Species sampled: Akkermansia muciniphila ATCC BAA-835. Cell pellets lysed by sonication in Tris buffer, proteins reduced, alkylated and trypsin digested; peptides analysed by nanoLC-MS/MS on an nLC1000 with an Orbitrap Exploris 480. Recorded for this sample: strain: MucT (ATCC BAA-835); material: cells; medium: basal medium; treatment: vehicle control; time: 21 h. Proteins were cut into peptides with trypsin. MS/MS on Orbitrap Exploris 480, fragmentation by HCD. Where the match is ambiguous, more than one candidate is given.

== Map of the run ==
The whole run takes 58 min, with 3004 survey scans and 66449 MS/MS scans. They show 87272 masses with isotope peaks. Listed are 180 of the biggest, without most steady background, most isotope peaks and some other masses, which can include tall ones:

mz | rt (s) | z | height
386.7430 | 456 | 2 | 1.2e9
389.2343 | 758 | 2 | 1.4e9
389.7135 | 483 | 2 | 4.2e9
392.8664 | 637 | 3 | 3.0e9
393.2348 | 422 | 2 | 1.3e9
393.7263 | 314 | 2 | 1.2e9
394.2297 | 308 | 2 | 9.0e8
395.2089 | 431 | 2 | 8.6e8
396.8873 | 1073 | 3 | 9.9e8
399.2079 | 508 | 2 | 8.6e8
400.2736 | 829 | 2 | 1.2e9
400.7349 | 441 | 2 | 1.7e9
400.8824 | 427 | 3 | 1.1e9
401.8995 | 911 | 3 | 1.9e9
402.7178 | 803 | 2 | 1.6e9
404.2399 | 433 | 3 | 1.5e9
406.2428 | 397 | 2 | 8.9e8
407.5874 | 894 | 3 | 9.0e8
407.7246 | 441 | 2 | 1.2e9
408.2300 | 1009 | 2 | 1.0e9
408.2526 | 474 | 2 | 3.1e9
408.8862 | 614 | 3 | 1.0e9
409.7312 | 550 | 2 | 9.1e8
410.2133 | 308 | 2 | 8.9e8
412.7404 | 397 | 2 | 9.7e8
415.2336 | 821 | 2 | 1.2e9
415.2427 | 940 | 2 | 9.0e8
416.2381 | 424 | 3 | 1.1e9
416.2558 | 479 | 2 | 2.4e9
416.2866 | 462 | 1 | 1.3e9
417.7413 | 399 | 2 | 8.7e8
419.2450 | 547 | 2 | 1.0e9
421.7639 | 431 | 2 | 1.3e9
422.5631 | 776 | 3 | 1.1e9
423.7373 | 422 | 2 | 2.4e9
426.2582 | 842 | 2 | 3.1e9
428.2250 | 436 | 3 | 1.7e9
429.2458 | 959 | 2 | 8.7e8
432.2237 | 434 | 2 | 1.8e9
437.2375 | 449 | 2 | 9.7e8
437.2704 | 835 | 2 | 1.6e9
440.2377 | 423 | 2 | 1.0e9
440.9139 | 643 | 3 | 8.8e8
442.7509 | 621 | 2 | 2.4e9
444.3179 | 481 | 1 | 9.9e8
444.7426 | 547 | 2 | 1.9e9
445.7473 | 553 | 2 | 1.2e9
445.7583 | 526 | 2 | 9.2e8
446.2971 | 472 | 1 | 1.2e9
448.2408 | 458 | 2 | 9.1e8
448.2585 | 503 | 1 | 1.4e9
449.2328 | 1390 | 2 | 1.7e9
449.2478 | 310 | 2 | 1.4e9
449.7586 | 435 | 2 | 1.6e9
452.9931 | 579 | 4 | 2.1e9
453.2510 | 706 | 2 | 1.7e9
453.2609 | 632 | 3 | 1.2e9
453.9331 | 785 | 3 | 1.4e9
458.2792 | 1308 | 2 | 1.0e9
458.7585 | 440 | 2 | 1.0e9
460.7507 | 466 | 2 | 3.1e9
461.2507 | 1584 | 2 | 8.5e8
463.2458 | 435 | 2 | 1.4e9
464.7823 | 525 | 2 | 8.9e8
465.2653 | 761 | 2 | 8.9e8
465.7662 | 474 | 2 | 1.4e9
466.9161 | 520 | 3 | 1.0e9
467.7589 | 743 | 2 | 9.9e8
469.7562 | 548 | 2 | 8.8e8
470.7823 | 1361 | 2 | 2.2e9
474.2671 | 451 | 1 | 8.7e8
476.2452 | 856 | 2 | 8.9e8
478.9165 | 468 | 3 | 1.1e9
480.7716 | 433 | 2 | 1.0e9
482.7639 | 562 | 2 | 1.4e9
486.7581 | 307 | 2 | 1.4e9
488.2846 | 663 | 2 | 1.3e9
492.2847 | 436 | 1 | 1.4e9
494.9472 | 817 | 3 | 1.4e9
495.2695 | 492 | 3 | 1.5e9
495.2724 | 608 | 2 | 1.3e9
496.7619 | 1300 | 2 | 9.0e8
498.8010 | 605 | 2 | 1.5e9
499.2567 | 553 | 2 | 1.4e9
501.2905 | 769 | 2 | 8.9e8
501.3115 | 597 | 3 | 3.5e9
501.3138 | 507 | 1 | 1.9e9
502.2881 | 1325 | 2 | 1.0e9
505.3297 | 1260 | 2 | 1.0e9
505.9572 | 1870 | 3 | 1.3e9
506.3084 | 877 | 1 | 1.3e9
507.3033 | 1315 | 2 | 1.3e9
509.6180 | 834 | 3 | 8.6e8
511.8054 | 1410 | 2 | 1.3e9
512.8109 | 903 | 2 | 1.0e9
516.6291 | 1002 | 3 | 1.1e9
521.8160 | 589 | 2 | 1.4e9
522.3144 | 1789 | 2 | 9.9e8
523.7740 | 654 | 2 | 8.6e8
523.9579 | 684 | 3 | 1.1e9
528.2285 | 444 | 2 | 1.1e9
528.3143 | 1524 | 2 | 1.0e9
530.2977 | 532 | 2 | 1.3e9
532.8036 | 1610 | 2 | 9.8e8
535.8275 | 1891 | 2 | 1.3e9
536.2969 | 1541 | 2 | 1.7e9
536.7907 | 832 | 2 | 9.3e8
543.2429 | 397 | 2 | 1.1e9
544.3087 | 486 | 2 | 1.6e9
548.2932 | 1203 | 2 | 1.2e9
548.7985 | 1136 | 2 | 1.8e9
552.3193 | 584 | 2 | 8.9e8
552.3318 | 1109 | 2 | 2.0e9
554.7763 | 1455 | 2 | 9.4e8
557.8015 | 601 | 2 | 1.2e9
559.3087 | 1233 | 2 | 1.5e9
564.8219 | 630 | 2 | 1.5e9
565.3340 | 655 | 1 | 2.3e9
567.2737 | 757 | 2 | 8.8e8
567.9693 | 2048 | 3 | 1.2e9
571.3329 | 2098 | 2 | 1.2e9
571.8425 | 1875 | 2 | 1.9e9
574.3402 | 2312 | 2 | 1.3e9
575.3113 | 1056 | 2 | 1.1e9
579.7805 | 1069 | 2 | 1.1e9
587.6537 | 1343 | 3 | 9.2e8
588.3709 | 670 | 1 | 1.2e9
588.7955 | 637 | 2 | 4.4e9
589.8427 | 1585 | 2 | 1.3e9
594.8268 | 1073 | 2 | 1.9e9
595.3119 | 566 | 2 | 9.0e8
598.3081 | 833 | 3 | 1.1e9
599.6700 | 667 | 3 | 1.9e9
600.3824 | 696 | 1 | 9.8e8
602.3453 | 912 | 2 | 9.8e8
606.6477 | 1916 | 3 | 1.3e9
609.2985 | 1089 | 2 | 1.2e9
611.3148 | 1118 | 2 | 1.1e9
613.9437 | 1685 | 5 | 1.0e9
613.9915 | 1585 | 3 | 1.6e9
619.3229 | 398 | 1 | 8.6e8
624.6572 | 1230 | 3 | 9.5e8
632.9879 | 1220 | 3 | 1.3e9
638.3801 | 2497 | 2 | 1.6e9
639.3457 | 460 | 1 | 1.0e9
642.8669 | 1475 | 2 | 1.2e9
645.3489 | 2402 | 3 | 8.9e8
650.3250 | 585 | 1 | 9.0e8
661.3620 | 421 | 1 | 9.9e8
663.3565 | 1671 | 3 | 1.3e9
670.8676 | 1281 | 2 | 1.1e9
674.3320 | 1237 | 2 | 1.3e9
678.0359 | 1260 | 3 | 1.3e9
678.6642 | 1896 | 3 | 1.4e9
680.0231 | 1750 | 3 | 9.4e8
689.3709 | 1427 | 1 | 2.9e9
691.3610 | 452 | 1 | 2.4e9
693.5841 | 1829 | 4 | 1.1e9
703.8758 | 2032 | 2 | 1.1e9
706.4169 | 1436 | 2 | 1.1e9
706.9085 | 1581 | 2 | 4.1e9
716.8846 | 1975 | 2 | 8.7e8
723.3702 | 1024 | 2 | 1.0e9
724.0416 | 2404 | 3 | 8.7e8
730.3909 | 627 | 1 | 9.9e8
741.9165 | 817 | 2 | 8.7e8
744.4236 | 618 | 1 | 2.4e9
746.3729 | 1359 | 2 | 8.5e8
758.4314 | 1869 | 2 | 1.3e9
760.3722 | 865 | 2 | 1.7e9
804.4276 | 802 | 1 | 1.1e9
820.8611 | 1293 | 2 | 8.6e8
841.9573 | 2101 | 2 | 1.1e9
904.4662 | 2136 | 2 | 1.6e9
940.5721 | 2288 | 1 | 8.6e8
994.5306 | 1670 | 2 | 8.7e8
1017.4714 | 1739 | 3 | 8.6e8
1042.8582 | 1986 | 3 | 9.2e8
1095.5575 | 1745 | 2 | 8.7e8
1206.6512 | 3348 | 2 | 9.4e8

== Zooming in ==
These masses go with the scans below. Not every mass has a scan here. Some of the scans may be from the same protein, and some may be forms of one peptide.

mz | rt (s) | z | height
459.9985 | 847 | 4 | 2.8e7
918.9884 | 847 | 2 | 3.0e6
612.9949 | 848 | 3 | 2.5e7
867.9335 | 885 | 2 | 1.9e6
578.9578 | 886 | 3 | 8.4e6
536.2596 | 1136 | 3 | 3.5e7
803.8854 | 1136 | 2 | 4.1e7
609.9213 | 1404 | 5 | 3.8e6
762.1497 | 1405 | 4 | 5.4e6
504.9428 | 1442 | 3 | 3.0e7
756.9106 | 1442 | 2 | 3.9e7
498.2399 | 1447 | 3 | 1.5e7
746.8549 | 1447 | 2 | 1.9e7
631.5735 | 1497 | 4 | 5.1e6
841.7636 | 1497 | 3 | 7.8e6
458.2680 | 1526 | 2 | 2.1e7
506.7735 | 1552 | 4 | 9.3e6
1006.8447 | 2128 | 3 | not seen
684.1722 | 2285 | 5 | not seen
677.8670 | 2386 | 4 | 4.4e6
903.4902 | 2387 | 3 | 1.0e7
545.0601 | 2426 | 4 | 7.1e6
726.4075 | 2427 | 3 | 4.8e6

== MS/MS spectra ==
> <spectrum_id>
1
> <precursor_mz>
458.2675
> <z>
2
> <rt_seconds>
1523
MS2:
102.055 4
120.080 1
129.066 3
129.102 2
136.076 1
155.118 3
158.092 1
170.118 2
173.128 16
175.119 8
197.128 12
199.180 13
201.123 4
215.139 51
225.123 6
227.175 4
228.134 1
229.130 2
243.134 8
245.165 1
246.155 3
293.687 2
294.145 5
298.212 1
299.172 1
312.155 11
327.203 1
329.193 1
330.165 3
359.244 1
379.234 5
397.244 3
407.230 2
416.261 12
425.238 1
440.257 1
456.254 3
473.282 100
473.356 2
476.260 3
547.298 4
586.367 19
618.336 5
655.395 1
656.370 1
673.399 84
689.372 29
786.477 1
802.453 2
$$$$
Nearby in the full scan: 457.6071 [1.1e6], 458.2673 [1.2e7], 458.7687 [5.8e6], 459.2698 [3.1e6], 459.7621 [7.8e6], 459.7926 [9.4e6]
Fragment annotation: 175.119 -> y1 +R, 246.155 -> y2 +A, 416.261 -> y4 +GL, 473.282 -> y5 +G, 586.367 -> y6 +I, 293.687 -> y6^2+, 673.399 -> y7 +S, 786.477 -> y8 +I, 243.134 -> b2 +EI, 330.165 -> b3 +S, 158.092 -> y1-NH3, 229.130 -> y2-NH3, 456.254 -> y5-NH3, 655.395 -> y7-H2O, 656.370 -> y7-NH3, 225.123 -> b2-H2O, 312.155 -> b3-H2O, 425.238 -> b4-H2O, 102.055 -> a1, 215.139 -> a2, 173.128 -> IS-CO internal, 201.123 -> IS internal, 228.134 -> IGG internal, 299.172 -> GGLA internal
Proposed peptide: EISIGGLAR
Estimated confidence: almost certain
Competing matches: none
Protein: GDP-L-fucose synthase (fcl, B2URI8)
Probably co-isolated: LIAAAFGPR/2 at m/z 458.27, with 227.175 -> b2, 298.212 -> b3, 329.193 -> y3, 476.260 -> y4, 547.298 -> y5, 618.336 -> y6, 689.372 -> y7, 802.453 -> y8

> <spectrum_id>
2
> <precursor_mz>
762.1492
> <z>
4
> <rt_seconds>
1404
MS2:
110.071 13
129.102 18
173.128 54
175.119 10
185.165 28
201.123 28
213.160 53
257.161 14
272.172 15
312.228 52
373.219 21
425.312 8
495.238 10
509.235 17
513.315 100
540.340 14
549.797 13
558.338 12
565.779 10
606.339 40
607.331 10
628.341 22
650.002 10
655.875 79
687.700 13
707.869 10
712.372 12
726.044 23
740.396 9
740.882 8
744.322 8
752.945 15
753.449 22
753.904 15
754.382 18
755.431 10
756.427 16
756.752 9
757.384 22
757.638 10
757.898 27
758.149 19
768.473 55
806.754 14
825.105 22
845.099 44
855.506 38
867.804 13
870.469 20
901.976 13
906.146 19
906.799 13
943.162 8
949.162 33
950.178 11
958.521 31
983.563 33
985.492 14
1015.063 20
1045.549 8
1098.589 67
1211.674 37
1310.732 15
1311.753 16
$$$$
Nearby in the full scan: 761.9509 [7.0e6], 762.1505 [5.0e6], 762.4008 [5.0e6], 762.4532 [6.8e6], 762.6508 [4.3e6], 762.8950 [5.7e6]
Fragment annotation: 175.119 -> y1 +R, 513.315 -> y5, 257.161 -> y5^2+, 628.341 -> y6 +D, 757.384 -> y7 +E, 870.469 -> y8 +L, 985.492 -> y9 +D, 1098.589 -> y10 +L, 549.797 -> y10^2+, 901.976 -> y16^2+, 958.521 -> y17^2+ +I, 1015.063 -> y18^2+ +L, 825.105 -> y22^3+, 867.804 -> y23^3+ +K, 906.146 -> y24^3+ +D, 949.162 -> y25^3+ +E, 740.396 -> y26^4+ +L, 201.123 -> b2 +SL, 509.235 -> b9^2+, 565.779 -> b10^2+ +L, 650.002 -> b17^3+, 687.700 -> b18^3+ +L, 726.044 -> b19^3+ +D, 806.754 -> b21^3+ +LE, 845.099 -> b22^3+ +D, 173.128 -> a2, 757.638 -> parent-H2O^4+, 757.898 -> parent-NH3^4+, 110.071 -> immonium H, 758.149 -> parent-NH3^4+ isotope
Proposed peptide: SLEDKGYSHLIGRPHKELDLEDPAAVR
Estimated confidence: almost certain
Competing matches: none
Protein: GDP-L-fucose synthase (fcl, B2URI8)
Probably co-isolated: LVVIDQSPIGKTPR/2 at m/z 761.95, with 213.160 -> b2, 272.172 -> y2, 312.228 -> b3, 373.219 -> y3, 425.312 -> b4, 540.340 -> b5, 558.338 -> y5, 755.431 -> b7, 768.473 -> y7, 855.506 -> y8, 983.563 -> y9, 1211.674 -> y11

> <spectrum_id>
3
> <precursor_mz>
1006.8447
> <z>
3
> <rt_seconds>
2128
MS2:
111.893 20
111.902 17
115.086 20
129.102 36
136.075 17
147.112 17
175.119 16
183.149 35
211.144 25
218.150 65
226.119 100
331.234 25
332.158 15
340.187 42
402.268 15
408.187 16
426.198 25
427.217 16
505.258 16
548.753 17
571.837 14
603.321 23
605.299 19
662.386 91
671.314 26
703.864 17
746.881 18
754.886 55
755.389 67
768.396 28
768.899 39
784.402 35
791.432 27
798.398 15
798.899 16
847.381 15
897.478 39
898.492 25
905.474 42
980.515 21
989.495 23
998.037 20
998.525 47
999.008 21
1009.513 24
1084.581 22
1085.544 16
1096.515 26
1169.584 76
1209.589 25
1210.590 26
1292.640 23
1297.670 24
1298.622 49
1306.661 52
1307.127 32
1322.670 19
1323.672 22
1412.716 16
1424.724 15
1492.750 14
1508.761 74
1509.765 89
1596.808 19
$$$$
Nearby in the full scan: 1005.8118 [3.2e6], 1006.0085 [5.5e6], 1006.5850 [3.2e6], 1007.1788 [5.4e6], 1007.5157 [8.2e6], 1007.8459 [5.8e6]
Fragment annotation: 147.112 -> y1 +K, 218.150 -> y2 +A, 331.234 -> y3 +I, 402.268 -> y4 +A, 662.386 -> y6 +PY, 791.432 -> y7 +E, 905.474 -> y8 +N, 1169.584 -> y10 +YT, 1298.622 -> y11 +E, 1508.761 -> y13 +PL, 754.886 -> y13^2+, 798.398 -> y14^2+ +S, 426.198 -> b4, 1096.515 -> b10, 548.753 -> b10^2+, 1209.589 -> b11 +L, 605.299 -> b11^2+, 1322.670 -> b12 +L, 129.102 -> y1-H2O, 989.495 -> y9-NH3, 408.187 -> b4-H2O, 1492.750 -> b14-H2O, 746.881 -> b14-H2O^2+, 1509.765 -> parent^2+, 183.149 -> PL-CO internal, 211.144 -> PL internal, 226.119 -> PQ internal, 332.158 -> PYA internal, 340.187 -> PLE internal, 427.217 -> SPLE internal, 671.314 -> PMKENA internal, 136.075 -> immonium Y, 755.389 -> y13^2+ isotope, 798.899 -> y14^2+ isotope, 1210.590 -> b11 isotope, 1323.672 -> b12 isotope
Proposed peptide: EAPQPMKENALLTSPLEYTNEPYAIAK
Estimated confidence: almost certain
Competing matches: none
Protein: GDP-L-fucose synthase (fcl, B2URI8)

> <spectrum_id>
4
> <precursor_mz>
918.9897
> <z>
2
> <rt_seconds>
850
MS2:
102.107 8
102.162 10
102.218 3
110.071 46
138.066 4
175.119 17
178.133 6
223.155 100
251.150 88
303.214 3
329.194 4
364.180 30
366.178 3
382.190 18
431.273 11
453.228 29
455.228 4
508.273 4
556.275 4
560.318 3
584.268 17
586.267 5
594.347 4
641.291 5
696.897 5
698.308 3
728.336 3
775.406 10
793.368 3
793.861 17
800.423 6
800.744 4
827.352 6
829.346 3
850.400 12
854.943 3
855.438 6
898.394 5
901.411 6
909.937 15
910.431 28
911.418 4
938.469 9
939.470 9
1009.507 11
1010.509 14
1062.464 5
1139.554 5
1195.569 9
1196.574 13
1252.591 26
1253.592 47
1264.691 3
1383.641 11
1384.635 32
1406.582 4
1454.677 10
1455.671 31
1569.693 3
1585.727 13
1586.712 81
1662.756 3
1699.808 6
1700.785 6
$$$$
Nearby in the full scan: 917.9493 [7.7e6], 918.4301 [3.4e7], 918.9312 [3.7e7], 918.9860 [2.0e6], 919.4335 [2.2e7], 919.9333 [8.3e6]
Fragment annotation: 594.347 -> y5, 1264.691 -> y11, 696.897 -> y12^2+ +K, 793.368 -> b7, 110.071 -> immonium H
Proposed peptide: SLEDKGYSHLIGRPHK
Estimated confidence: highly likely
Competing matches: none
Protein: GDP-L-fucose synthase (fcl, B2URI8)
Probably co-isolated: HIMAMGGEAYSQEGAKR/2 at m/z 918.43, with 175.119 -> y1, 251.150 -> b2, 303.214 -> y2, 382.190 -> b3, 431.273 -> y4, 453.228 -> b4, 560.318 -> y5, 584.268 -> b5, 641.291 -> b6, 698.308 -> b7, 775.406 -> y7, 827.352 -> b8, 898.394 -> b9, 938.469 -> y8, 1009.507 -> y9, 1195.569 -> y11, 1252.591 -> y12, 1454.677 -> y14

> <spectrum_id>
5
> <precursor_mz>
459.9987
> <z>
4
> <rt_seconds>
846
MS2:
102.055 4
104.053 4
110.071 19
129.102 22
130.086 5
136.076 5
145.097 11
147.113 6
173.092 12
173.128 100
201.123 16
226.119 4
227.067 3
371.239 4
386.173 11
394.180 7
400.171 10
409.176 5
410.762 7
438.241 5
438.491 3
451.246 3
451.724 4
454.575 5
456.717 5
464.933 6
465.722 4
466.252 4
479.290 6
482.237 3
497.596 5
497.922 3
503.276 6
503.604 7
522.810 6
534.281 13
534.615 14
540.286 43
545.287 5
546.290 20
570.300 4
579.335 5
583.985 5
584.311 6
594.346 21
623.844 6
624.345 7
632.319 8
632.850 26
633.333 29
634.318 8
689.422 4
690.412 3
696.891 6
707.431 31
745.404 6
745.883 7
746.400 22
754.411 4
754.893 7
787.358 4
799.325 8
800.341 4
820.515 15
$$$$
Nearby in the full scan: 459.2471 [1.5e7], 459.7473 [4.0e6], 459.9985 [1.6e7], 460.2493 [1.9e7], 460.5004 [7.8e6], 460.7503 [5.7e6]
Relative to scan 2, the neutral mass is about 1208.60 Da lighter. The peaks in common include scan 2's b2. Shifted by that mass, divided by the ion's charge: that scan's y18^2+ to 410.762 (y7^2+ here), y23^3+ to 464.933 (y12^3+ here), y24^3+ to 503.276 (y13^3+ here), y25^3+ to 546.290 (y14^3+ here), y26^4+ to 438.241 (y15^4+ here).
Fragment annotation: 147.113 -> y1 +K, 594.346 -> y5, 707.431 -> y6 +I, 820.515 -> y7 +L, 410.762 -> y7^2+, 479.290 -> y8^2+ +H, 522.810 -> y9^2+ +S, 632.850 -> y11^2+ +GY, 696.891 -> y12^2+ +K, 464.933 -> y12^3+, 754.411 -> y13^2+ +D, 503.276 -> y13^3+, 546.290 -> y14^3+ +E, 583.985 -> y15^3+ +L, 438.241 -> y15^4+, 201.123 -> b2 +SL, 129.102 -> y1-H2O, 130.086 -> y1-NH3, 690.412 -> y6-NH3, 623.844 -> y11-H2O^2+, 745.404 -> y13-H2O^2+, 173.128 -> a2, 102.055 -> immonium E, 110.071 -> immonium H, 136.076 -> immonium Y, 438.491 -> y15^4+ isotope, 624.345 -> y11-H2O^2+ isotope
Proposed peptide: SLEDKGYSHLIGRPHK
Estimated confidence: almost certain
Competing matches: none
Protein: GDP-L-fucose synthase (fcl, B2URI8)

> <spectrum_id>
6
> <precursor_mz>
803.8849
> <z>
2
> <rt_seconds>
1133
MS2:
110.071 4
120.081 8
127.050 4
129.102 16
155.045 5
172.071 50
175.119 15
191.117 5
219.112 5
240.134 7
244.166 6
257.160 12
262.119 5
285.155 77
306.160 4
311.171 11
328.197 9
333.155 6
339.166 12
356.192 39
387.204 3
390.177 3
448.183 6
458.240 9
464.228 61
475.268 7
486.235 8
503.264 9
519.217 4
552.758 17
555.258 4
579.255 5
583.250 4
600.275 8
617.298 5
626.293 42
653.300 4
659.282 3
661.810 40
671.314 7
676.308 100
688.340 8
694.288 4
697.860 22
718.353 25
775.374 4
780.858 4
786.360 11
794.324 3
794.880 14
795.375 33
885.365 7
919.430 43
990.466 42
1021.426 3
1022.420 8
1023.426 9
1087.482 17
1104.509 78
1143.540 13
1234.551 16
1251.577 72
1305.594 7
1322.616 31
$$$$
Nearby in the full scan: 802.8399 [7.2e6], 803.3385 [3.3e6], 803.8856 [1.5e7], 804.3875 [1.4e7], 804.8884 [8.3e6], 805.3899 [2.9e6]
Fragment annotation: 175.119 -> y1 +R, 306.160 -> y2 +M, 464.228 -> y4 +GT, 579.255 -> y5 +D, 676.308 -> y6 +P, 919.430 -> y8 +DK, 990.466 -> y9 +A, 1104.509 -> y10 +N, 552.758 -> y10^2+, 1251.577 -> y11 +F, 626.293 -> y11^2+, 1322.616 -> y12 +A, 661.810 -> y12^2+, 718.353 -> y13^2+ +L, 775.374 -> y14^2+ +N, 172.071 -> b2 +GN, 285.155 -> b3 +L, 356.192 -> b4 +A, 503.264 -> b5 +F, 617.298 -> b6 +N, 688.340 -> b7 +A, 1143.540 -> b11, 390.177 -> y3-NH3, 659.282 -> y6-NH3, 1087.482 -> y10-NH3, 1234.551 -> y11-NH3, 1305.594 -> y12-NH3, 653.300 -> y12-NH3^2+, 155.045 -> b2-NH3, 339.166 -> b4-NH3, 486.235 -> b5-NH3, 600.275 -> b6-NH3, 671.314 -> b7-NH3, 257.160 -> a3, 328.197 -> a4, 475.268 -> a5, 794.880 -> parent-H2O^2+, 795.375 -> parent-NH3^2+, 191.117 -> AF-CO internal, 219.112 -> AF internal, 262.119 -> FN internal, 333.155 -> AFN internal, 448.183 -> FNAD internal, 120.081 -> immonium F
Proposed peptide: GNLAFNADKPDGTMR
Estimated confidence: almost certain
Competing matches: none
Protein: GDP-L-fucose synthase (fcl, B2URI8)

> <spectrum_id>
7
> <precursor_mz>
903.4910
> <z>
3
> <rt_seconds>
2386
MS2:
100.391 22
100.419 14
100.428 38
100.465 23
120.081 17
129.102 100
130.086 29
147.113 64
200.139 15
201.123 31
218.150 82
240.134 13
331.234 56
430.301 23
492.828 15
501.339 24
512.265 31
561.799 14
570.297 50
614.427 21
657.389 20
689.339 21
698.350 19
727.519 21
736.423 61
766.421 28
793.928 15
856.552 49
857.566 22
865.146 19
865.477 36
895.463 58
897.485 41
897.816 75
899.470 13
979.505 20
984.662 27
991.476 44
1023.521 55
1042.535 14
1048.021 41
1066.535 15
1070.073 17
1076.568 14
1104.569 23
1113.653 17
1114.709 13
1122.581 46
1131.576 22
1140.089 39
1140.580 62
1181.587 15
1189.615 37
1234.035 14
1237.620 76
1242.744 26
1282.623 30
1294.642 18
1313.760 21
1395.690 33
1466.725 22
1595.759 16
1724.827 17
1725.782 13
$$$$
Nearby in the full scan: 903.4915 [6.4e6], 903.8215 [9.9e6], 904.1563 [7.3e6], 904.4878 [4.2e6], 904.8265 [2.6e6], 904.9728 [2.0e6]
Fragment annotation: 147.113 -> y1 +K, 218.150 -> y2 +A, 331.234 -> y3 +L, 430.301 -> y4 +V, 501.339 -> y5 +A, 614.427 -> y6 +L, 856.552 -> y8 +EI, 492.828 -> y9^2+ +K, 1242.744 -> y11 +EE, 1313.760 -> y12 +A, 657.389 -> y12^2+, 736.423 -> y14^2+ +GT, 793.928 -> y15^2+ +D, 1070.073 -> y20^2+, 865.146 -> y24^3+, 570.297 -> b5, 766.421 -> b7 +PV, 895.463 -> b8 +E, 1023.521 -> b9 +Q, 512.265 -> b9^2+, 1122.581 -> b10 +V, 561.799 -> b10^2+, 1237.620 -> b11 +D, 1294.642 -> b12 +G, 1395.690 -> b13 +T, 698.350 -> b13^2+, 1466.725 -> b14 +A, 1595.759 -> b15 +E, 1724.827 -> b16 +E, 991.476 -> b18^2+ +KE, 1048.021 -> b19^2+ +I, 1104.569 -> b20^2+ +L, 1140.089 -> b21^2+ +A, 1189.615 -> b22^2+ +V, 129.102 -> y1-H2O, 130.086 -> y1-NH3, 200.139 -> y2-H2O, 689.339 -> b13-H2O^2+, 1131.576 -> b21-NH3^2+, 201.123 -> a2, 897.485 -> parent-H2O^3+, 897.816 -> parent-NH3^3+, 865.477 -> y24^3+ isotope
Proposed peptide: DLNARPVEQVDGTAEEKEILAVLAK
Estimated confidence: almost certain
Competing matches: none
Protein: GDP-L-fucose synthase (fcl, B2URI8)

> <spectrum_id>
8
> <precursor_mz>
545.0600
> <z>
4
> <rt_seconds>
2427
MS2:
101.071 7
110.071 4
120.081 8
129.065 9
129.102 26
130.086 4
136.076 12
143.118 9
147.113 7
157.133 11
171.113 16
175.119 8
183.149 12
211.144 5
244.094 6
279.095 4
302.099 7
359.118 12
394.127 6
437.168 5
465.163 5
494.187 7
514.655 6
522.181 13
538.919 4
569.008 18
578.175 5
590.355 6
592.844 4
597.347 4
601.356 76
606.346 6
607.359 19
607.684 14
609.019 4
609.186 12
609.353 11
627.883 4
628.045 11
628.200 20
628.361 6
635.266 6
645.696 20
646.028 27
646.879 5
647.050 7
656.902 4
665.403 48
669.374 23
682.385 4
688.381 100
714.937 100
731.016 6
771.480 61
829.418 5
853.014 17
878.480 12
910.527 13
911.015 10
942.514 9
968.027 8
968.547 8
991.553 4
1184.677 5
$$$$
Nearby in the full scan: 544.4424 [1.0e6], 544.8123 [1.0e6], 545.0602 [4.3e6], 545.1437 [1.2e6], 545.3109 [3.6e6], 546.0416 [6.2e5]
Fragment annotation: 175.119 -> y1 +R, 665.403 -> y11^2+, 714.937 -> y12^2+ +V, 771.480 -> y13^2+ +I, 514.655 -> y13^3+, 853.014 -> y14^2+ +Y, 569.008 -> y14^3+, 910.527 -> y15^2+ +D, 645.696 -> y16^3+ +D, 669.374 -> y17^3+ +A, 688.381 -> y18^3+ +G, 171.113 -> b2 +LG, 635.266 -> b6, 1184.677 -> y10-NH3, 592.844 -> y10-NH3^2+, 143.118 -> a2, 101.071 -> GA-CO internal, 129.065 -> GA internal, 244.094 -> GAD internal, 279.095 -> DY internal, 302.099 -> ADD internal, 359.118 -> GADD internal, 394.127 -> DDY internal, 465.163 -> ADDY internal, 120.081 -> immonium F, 136.076 -> immonium Y, 646.028 -> y16^3+ isotope
Proposed peptide: LGADDYIVKPFSIRELLAR as its M+1 isotope
Estimated confidence: highly likely
Competing matches: LGADDYIVKPFSIERLLAR as its M+1 isotope - less likely
Protein: Two component transcriptional regulator, winged helix family (Amuc_1728, B2UMJ0)

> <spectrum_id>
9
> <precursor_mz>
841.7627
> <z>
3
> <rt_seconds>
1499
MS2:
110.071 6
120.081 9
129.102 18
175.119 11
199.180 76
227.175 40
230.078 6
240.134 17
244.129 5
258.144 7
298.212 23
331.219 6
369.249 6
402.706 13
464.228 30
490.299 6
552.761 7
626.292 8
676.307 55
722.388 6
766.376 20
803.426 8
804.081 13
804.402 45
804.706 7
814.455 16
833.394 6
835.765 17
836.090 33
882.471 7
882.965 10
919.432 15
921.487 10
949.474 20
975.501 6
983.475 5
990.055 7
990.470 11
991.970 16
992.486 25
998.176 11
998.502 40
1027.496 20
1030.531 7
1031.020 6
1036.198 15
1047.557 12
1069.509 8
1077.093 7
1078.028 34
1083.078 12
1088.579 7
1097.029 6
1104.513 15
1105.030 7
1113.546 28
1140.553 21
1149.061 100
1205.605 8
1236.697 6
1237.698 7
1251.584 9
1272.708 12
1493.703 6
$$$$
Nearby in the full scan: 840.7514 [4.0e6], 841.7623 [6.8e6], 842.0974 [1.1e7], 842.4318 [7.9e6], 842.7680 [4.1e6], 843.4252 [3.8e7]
Against scan 6, this peptide measures about 916.51 Da heavier. Recurring here: scan 6's y4, y6, y8, y9, y10, y10^2+, y11 and y11^2+. Shifted by that mass: that scan's b2 to 1088.579 (b11 here), b4 to 1272.708 (b13 here).
Fragment annotation: 175.119 -> y1 +R, 464.228 -> y4 +GTM, 676.307 -> y6 +PD, 804.402 -> y7 +K, 402.706 -> y7^2+, 919.432 -> y8 +D, 990.470 -> y9 +A, 1104.513 -> y10 +N, 552.761 -> y10^2+, 1251.584 -> y11 +F, 626.292 -> y11^2+, 991.970 -> y18^2+, 1027.496 -> y19^2+ +A, 1078.028 -> y20^2+ +T, 1113.546 -> y21^2+ +A, 1149.061 -> y22^2+ +A, 1205.605 -> y23^2+ +I, 227.175 -> b2 +LI, 298.212 -> b3 +A, 369.249 -> b4 +A, 1088.579 -> b11, 1272.708 -> b13 +LA, 1030.531 -> b20^2+, 766.376 -> y14-H2O^2+, 983.475 -> y18-NH3^2+, 1069.509 -> y20-NH3^2+, 1105.030 -> y21-NH3^2+, 1140.553 -> y22-NH3^2+, 199.180 -> a2, 835.765 -> parent-H2O^3+, 836.090 -> parent-NH3^3+, 244.129 -> DK internal, 120.081 -> immonium F
Proposed peptide: LIAATAGYRGNLAFNADKPDGTMR
Estimated confidence: almost certain
Competing matches: none
Protein: GDP-L-fucose synthase (fcl, B2URI8)

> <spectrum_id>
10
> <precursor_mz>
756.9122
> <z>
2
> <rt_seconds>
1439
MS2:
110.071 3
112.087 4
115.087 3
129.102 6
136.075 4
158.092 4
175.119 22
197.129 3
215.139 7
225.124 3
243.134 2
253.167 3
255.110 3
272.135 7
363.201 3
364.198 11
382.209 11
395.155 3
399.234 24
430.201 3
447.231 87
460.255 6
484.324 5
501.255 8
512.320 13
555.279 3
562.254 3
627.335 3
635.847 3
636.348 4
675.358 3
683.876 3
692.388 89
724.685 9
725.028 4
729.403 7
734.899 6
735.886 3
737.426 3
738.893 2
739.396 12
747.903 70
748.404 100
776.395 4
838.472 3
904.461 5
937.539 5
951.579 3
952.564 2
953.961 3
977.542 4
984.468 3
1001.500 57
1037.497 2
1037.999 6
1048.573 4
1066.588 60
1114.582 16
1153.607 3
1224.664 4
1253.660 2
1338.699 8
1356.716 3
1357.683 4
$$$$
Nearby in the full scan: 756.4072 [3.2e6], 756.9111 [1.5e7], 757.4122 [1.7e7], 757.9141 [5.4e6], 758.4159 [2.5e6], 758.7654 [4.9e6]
Fragment annotation: 175.119 -> y1 +R, 447.231 -> y4 +SAN, 562.254 -> y5 +D, 776.395 -> y7 +TL, 1001.500 -> y10 +PGA, 501.255 -> y10^2+, 1114.582 -> y11 +I, 635.847 -> y12^2+ +R, 692.388 -> y13^2+ +I, 243.134 -> b2 +EI, 399.234 -> b3 +R, 512.320 -> b4 +I, 737.426 -> b7 +PGA, 838.472 -> b8 +T, 1066.588 -> b10 +LD, 1153.607 -> b11 +S, 1224.664 -> b12 +A, 1338.699 -> b13 +N, 158.092 -> y1-NH3, 272.135 -> y2-NH3, 430.201 -> y4-NH3, 984.468 -> y10-NH3, 1253.660 -> y12-NH3, 627.335 -> y12-NH3^2+, 683.876 -> y13-NH3^2+, 225.124 -> b2-H2O, 382.209 -> b3-NH3, 1048.573 -> b10-H2O, 215.139 -> a2, 484.324 -> a4, 747.903 -> parent-H2O^2+, 748.404 -> parent-NH3^2+, 555.279 -> PGATLD internal, 112.087 -> immonium R-NH3, 636.348 -> y12^2+ isotope
Proposed peptide: EIRIPGATLDSANR
Estimated confidence: almost certain
Competing matches: none
Protein: Two component transcriptional regulator, winged helix family (Amuc_1728, B2UMJ0)

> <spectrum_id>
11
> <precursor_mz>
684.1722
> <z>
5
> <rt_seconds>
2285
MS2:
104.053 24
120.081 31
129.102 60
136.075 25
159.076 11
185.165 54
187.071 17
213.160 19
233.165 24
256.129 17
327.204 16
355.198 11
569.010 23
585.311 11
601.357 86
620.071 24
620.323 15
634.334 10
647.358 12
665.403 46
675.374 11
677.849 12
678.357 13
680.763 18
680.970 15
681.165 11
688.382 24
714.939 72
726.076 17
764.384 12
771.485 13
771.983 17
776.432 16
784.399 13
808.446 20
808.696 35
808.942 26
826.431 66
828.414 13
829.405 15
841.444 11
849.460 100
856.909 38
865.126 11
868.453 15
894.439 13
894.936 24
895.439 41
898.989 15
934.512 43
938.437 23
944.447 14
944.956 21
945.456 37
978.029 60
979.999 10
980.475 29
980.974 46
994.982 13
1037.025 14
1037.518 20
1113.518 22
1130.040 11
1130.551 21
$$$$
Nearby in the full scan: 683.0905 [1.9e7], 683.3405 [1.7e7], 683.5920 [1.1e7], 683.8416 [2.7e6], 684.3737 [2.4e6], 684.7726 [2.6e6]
Fragment annotation: 665.403 -> y11^2+, 714.939 -> y12^2+ +V, 771.485 -> y13^2+ +I, 569.010 -> y14^3+ +Y, 688.382 -> y18^3+, 726.076 -> y19^3+ +L, 187.071 -> b2 +GE, 1113.518 -> b10, 677.849 -> b12^2+ +KL, 856.909 -> b16^2+, 938.437 -> b17^2+ +Y, 994.982 -> b18^2+ +I, 159.076 -> a2, 680.763 -> parent-NH3^5+, 120.081 -> immonium F, 136.075 -> immonium Y, 678.357 -> b12^2+ isotope, 680.970 -> parent-NH3^5+ isotope, 681.165 -> parent-NH3^5+ 2nd isotope, 771.983 -> y13^2+ isotope
Proposed peptide: GEEEDRVQGLKLGADDYIVKPFSIRELLAR
Estimated confidence: highly likely
Competing matches: none
Protein: Two component transcriptional regulator, winged helix family (Amuc_1728, B2UMJ0)

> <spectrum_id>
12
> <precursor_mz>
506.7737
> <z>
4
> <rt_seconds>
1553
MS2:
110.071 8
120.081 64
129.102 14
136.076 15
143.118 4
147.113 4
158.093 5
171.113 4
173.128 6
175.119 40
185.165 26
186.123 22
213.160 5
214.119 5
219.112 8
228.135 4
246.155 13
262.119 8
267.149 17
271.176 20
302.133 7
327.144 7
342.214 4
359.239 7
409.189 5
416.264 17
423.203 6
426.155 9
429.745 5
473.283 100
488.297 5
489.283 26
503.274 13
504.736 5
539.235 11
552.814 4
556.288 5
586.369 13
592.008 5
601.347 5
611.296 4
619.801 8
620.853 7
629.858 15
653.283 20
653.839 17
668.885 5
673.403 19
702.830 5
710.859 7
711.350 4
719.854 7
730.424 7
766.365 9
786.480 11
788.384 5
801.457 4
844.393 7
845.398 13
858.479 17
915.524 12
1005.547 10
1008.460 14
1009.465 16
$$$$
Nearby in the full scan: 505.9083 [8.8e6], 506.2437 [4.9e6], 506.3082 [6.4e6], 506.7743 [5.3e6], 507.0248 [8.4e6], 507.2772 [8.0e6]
Against scan 1, the neutral mass is about 1108.55 Da heavier. Shared peaks include scan 1's y1, y2, y4, y5, y6, y7 and y8.
Fragment annotation: 175.119 -> y1 +R, 246.155 -> y2 +A, 359.239 -> y3 +L, 416.264 -> y4 +G, 473.283 -> y5 +G, 586.369 -> y6 +I, 673.403 -> y7 +S, 786.480 -> y8 +I, 915.524 -> y9 +E, 601.347 -> y12^2+ +TGK, 629.858 -> y13^2+ +G, 426.155 -> b3 +NC(+71.04)H, 539.235 -> b4 +I, 653.283 -> b5 +N, 327.144 -> b5^2+, 766.365 -> b6 +I, 619.801 -> b11^2+, 719.854 -> b13^2+ +IS, 158.093 -> y1-NH3, 342.214 -> y3-NH3, 620.853 -> y13-H2O^2+, 710.859 -> b13-H2O^2+, 711.350 -> b13-NH3^2+, 143.118 -> IG-CO internal, 171.113 -> IG internal, 186.123 -> GK internal, 228.135 -> IN internal, 110.071 -> immonium H
Proposed peptide: NC(+71.04)HINIGTGKEISIGGLAR
Estimated confidence: more likely than not
Competing matches: none
Protein: GDP-L-fucose synthase (fcl, B2URI8), if the peptide is right

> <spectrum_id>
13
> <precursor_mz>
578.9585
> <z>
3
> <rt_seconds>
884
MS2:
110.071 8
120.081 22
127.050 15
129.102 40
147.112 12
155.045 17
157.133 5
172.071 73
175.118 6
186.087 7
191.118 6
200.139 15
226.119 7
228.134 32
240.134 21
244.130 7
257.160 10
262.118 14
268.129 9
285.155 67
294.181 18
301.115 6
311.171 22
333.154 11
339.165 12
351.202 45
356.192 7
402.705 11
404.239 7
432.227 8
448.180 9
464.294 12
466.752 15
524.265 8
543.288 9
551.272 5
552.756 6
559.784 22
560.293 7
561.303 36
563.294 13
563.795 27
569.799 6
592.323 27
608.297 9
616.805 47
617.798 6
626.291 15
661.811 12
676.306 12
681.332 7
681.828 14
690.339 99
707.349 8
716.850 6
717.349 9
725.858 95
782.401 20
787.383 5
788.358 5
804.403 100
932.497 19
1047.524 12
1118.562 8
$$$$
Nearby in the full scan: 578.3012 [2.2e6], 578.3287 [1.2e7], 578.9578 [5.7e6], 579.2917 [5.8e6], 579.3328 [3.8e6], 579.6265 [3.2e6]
Against scan 6, this peptide measures about 128.10 Da heavier. Recurring here: scan 6's b2, b3 and b4. Moved by the same mass: scan 6's y4 to 592.323 (y5 here), y5 to 707.349 (y6 here), y6 to 804.403 (y7 here), y8 to 1047.524 (y9 here), y9 to 1118.562 (y10 here).
Fragment annotation: 147.112 -> y1 +K, 592.323 -> y5, 707.349 -> y6 +D, 804.403 -> y7 +P, 402.705 -> y7^2+, 932.497 -> y8 +K, 466.752 -> y8^2+, 1047.524 -> y9 +D, 524.265 -> y9^2+, 1118.562 -> y10 +A, 559.784 -> y10^2+, 616.805 -> y11^2+ +N, 690.339 -> y12^2+ +F, 725.858 -> y13^2+ +A, 782.401 -> y14^2+ +L, 172.071 -> b2 +GN, 285.155 -> b3 +L, 356.192 -> b4 +A, 129.102 -> y1-H2O, 787.383 -> y7-NH3, 551.272 -> y10-NH3^2+, 608.297 -> y11-NH3^2+, 681.332 -> y12-H2O^2+, 681.828 -> y12-NH3^2+, 716.850 -> y13-H2O^2+, 717.349 -> y13-NH3^2+, 155.045 -> b2-NH3, 268.129 -> b3-NH3, 339.165 -> b4-NH3, 257.160 -> a3, 186.087 -> NA internal, 200.139 -> NL-CO internal, 228.134 -> NL internal, 244.130 -> DK internal, 262.118 -> FN internal, 301.115 -> NAD internal, 333.154 -> AFN internal, 448.180 -> FNAD internal, 120.081 -> immonium F
Proposed peptide: GNLAFNADKPDGTMRK
Estimated confidence: almost certain
Competing matches: none
Protein: GDP-L-fucose synthase (fcl, B2URI8)

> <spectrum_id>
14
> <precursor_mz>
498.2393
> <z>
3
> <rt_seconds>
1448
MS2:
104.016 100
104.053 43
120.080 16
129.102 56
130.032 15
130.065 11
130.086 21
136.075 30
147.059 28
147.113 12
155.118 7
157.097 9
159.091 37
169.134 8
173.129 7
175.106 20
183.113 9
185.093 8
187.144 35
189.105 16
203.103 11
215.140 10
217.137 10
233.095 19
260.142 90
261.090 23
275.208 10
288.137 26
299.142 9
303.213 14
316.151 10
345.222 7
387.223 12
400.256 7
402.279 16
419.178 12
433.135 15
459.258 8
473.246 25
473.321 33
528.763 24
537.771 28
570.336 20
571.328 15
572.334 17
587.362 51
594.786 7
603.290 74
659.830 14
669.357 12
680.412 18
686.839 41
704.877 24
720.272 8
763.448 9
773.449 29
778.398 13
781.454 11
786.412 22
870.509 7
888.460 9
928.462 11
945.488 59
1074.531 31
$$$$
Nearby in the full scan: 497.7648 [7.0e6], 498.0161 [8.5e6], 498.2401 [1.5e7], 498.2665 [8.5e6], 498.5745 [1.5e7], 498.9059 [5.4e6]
Fragment annotation: 147.113 -> y1 +K, 303.213 -> y2 +R, 402.279 -> y3 +V, 473.321 -> y4 +A, 587.362 -> y5 +N, 773.449 -> y6 +W, 387.223 -> y6^2+, 888.460 -> y7 +D, 945.488 -> y8 +G, 473.246 -> y8^2+, 1074.531 -> y9 +E, 537.771 -> y9^2+, 603.290 -> y10^2+ +M, 659.830 -> y11^2+ +L, 288.137 -> b2 +C(+71.04)L, 419.178 -> b3 +M, 720.272 -> b6 +EGD, 129.102 -> y1-H2O, 130.086 -> y1-NH3, 570.336 -> y5-NH3, 928.462 -> y8-NH3, 528.763 -> y9-H2O^2+, 594.786 -> y10-NH3^2+, 147.059 -> a1, 260.142 -> a2, 233.095 -> ME-CO internal, 261.090 -> ME internal, 433.135 -> MEGD internal, 104.053 -> immonium M, 159.091 -> immonium W
Proposed peptide: C(+71.04)LMEGDWNAVRK
Estimated confidence: highly likely
Competing matches: none
Protein: GDP-L-fucose synthase (fcl, B2URI8)

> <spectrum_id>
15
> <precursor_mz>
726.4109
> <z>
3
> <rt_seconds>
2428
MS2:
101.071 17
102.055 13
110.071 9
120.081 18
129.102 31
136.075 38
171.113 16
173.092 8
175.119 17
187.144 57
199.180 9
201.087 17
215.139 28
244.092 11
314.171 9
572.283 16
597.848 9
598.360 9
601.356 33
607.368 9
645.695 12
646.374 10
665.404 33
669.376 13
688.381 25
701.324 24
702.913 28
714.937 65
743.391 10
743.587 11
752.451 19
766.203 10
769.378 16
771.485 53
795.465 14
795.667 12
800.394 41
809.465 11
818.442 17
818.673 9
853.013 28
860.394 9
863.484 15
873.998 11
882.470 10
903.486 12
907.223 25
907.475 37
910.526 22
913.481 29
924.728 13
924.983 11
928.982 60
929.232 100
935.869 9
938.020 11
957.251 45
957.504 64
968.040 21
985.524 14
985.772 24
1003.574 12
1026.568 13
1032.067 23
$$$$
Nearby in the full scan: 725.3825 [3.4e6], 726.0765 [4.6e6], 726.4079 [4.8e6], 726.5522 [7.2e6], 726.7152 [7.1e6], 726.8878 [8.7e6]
Fragment annotation: 175.119 -> y1 +R, 665.404 -> y11^2+, 714.937 -> y12^2+ +V, 771.485 -> y13^2+ +I, 853.013 -> y14^2+ +Y, 910.526 -> y15^2+ +D, 968.040 -> y16^2+ +D, 645.695 -> y16^3+, 669.376 -> y17^3+ +A, 1032.067 -> y18^2+ +G, 688.381 -> y18^3+, 171.113 -> b2 +LG, 957.504 -> b9-H2O, 244.092 -> GAD internal, 102.055 -> immonium E, 120.081 -> immonium F, 136.075 -> immonium Y
Proposed peptide: LGADDYIVKPFSIRELLAR as its M+1 isotope
Estimated confidence: almost certain
Competing matches: none
Protein: Two component transcriptional regulator, winged helix family (Amuc_1728, B2UMJ0)

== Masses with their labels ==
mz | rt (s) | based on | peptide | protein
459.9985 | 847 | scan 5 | SLEDKGYSHLIGRPHK | fcl
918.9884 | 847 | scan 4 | SLEDKGYSHLIGRPHK | fcl
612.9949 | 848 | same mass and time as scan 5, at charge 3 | SLEDKGYSHLIGRPHK | fcl
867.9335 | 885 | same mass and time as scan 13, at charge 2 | GNLAFNADKPDGTMRK | fcl
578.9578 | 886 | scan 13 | GNLAFNADKPDGTMRK | fcl
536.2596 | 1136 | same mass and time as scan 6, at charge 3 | GNLAFNADKPDGTMR | fcl
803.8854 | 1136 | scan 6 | GNLAFNADKPDGTMR | fcl
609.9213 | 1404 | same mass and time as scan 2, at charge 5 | SLEDKGYSHLIGRPHKELDLEDPAAVR | fcl
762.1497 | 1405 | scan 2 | SLEDKGYSHLIGRPHKELDLEDPAAVR | fcl
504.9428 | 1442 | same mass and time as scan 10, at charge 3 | EIRIPGATLDSANR | Two component transcriptional regulator, winged helix family (B2UMJ0)
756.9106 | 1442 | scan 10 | EIRIPGATLDSANR | Two component transcriptional regulator, winged helix family (B2UMJ0)
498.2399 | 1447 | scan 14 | C(+71.04)LMEGDWNAVRK | fcl
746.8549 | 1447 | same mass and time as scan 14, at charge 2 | C(+71.04)LMEGDWNAVRK | fcl
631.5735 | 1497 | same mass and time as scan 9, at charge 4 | LIAATAGYRGNLAFNADKPDGTMR | fcl
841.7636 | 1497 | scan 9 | LIAATAGYRGNLAFNADKPDGTMR | fcl
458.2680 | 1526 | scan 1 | EISIGGLAR | fcl
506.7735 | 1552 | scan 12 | NC(+71.04)HINIGTGKEISIGGLAR (uncertain) | fcl, if the peptide is right
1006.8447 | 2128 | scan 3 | EAPQPMKENALLTSPLEYTNEPYAIAK | fcl
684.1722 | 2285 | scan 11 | GEEEDRVQGLKLGADDYIVKPFSIRELLAR | Two component transcriptional regulator, winged helix family (B2UMJ0)
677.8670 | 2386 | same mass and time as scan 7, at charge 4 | DLNARPVEQVDGTAEEKEILAVLAK | fcl
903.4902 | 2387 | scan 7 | DLNARPVEQVDGTAEEKEILAVLAK | fcl
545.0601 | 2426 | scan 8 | LGADDYIVKPFSIRELLAR as its M+1 isotope | Two component transcriptional regulator, winged helix family (B2UMJ0)
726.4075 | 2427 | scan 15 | LGADDYIVKPFSIRELLAR as its M+1 isotope | Two component transcriptional regulator, winged helix family (B2UMJ0)

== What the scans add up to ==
- Scans 1, 2, 3, 4, 5, 6, 7, 9, 13 and 14: 9 peptides of GDP-L-fucose synthase (fcl, B2URI8). These scans cover residues 23-49, 115-141, 194-230 and 291-324 of its 362 residues. Scan 12 may belong here too.
- Scans 8, 10, 11 and 15: 3 peptides of Two component transcriptional regulator, winged helix family (Amuc_1728, B2UMJ0). These scans cover residues 87-116 and 133-146 of its 234 residues.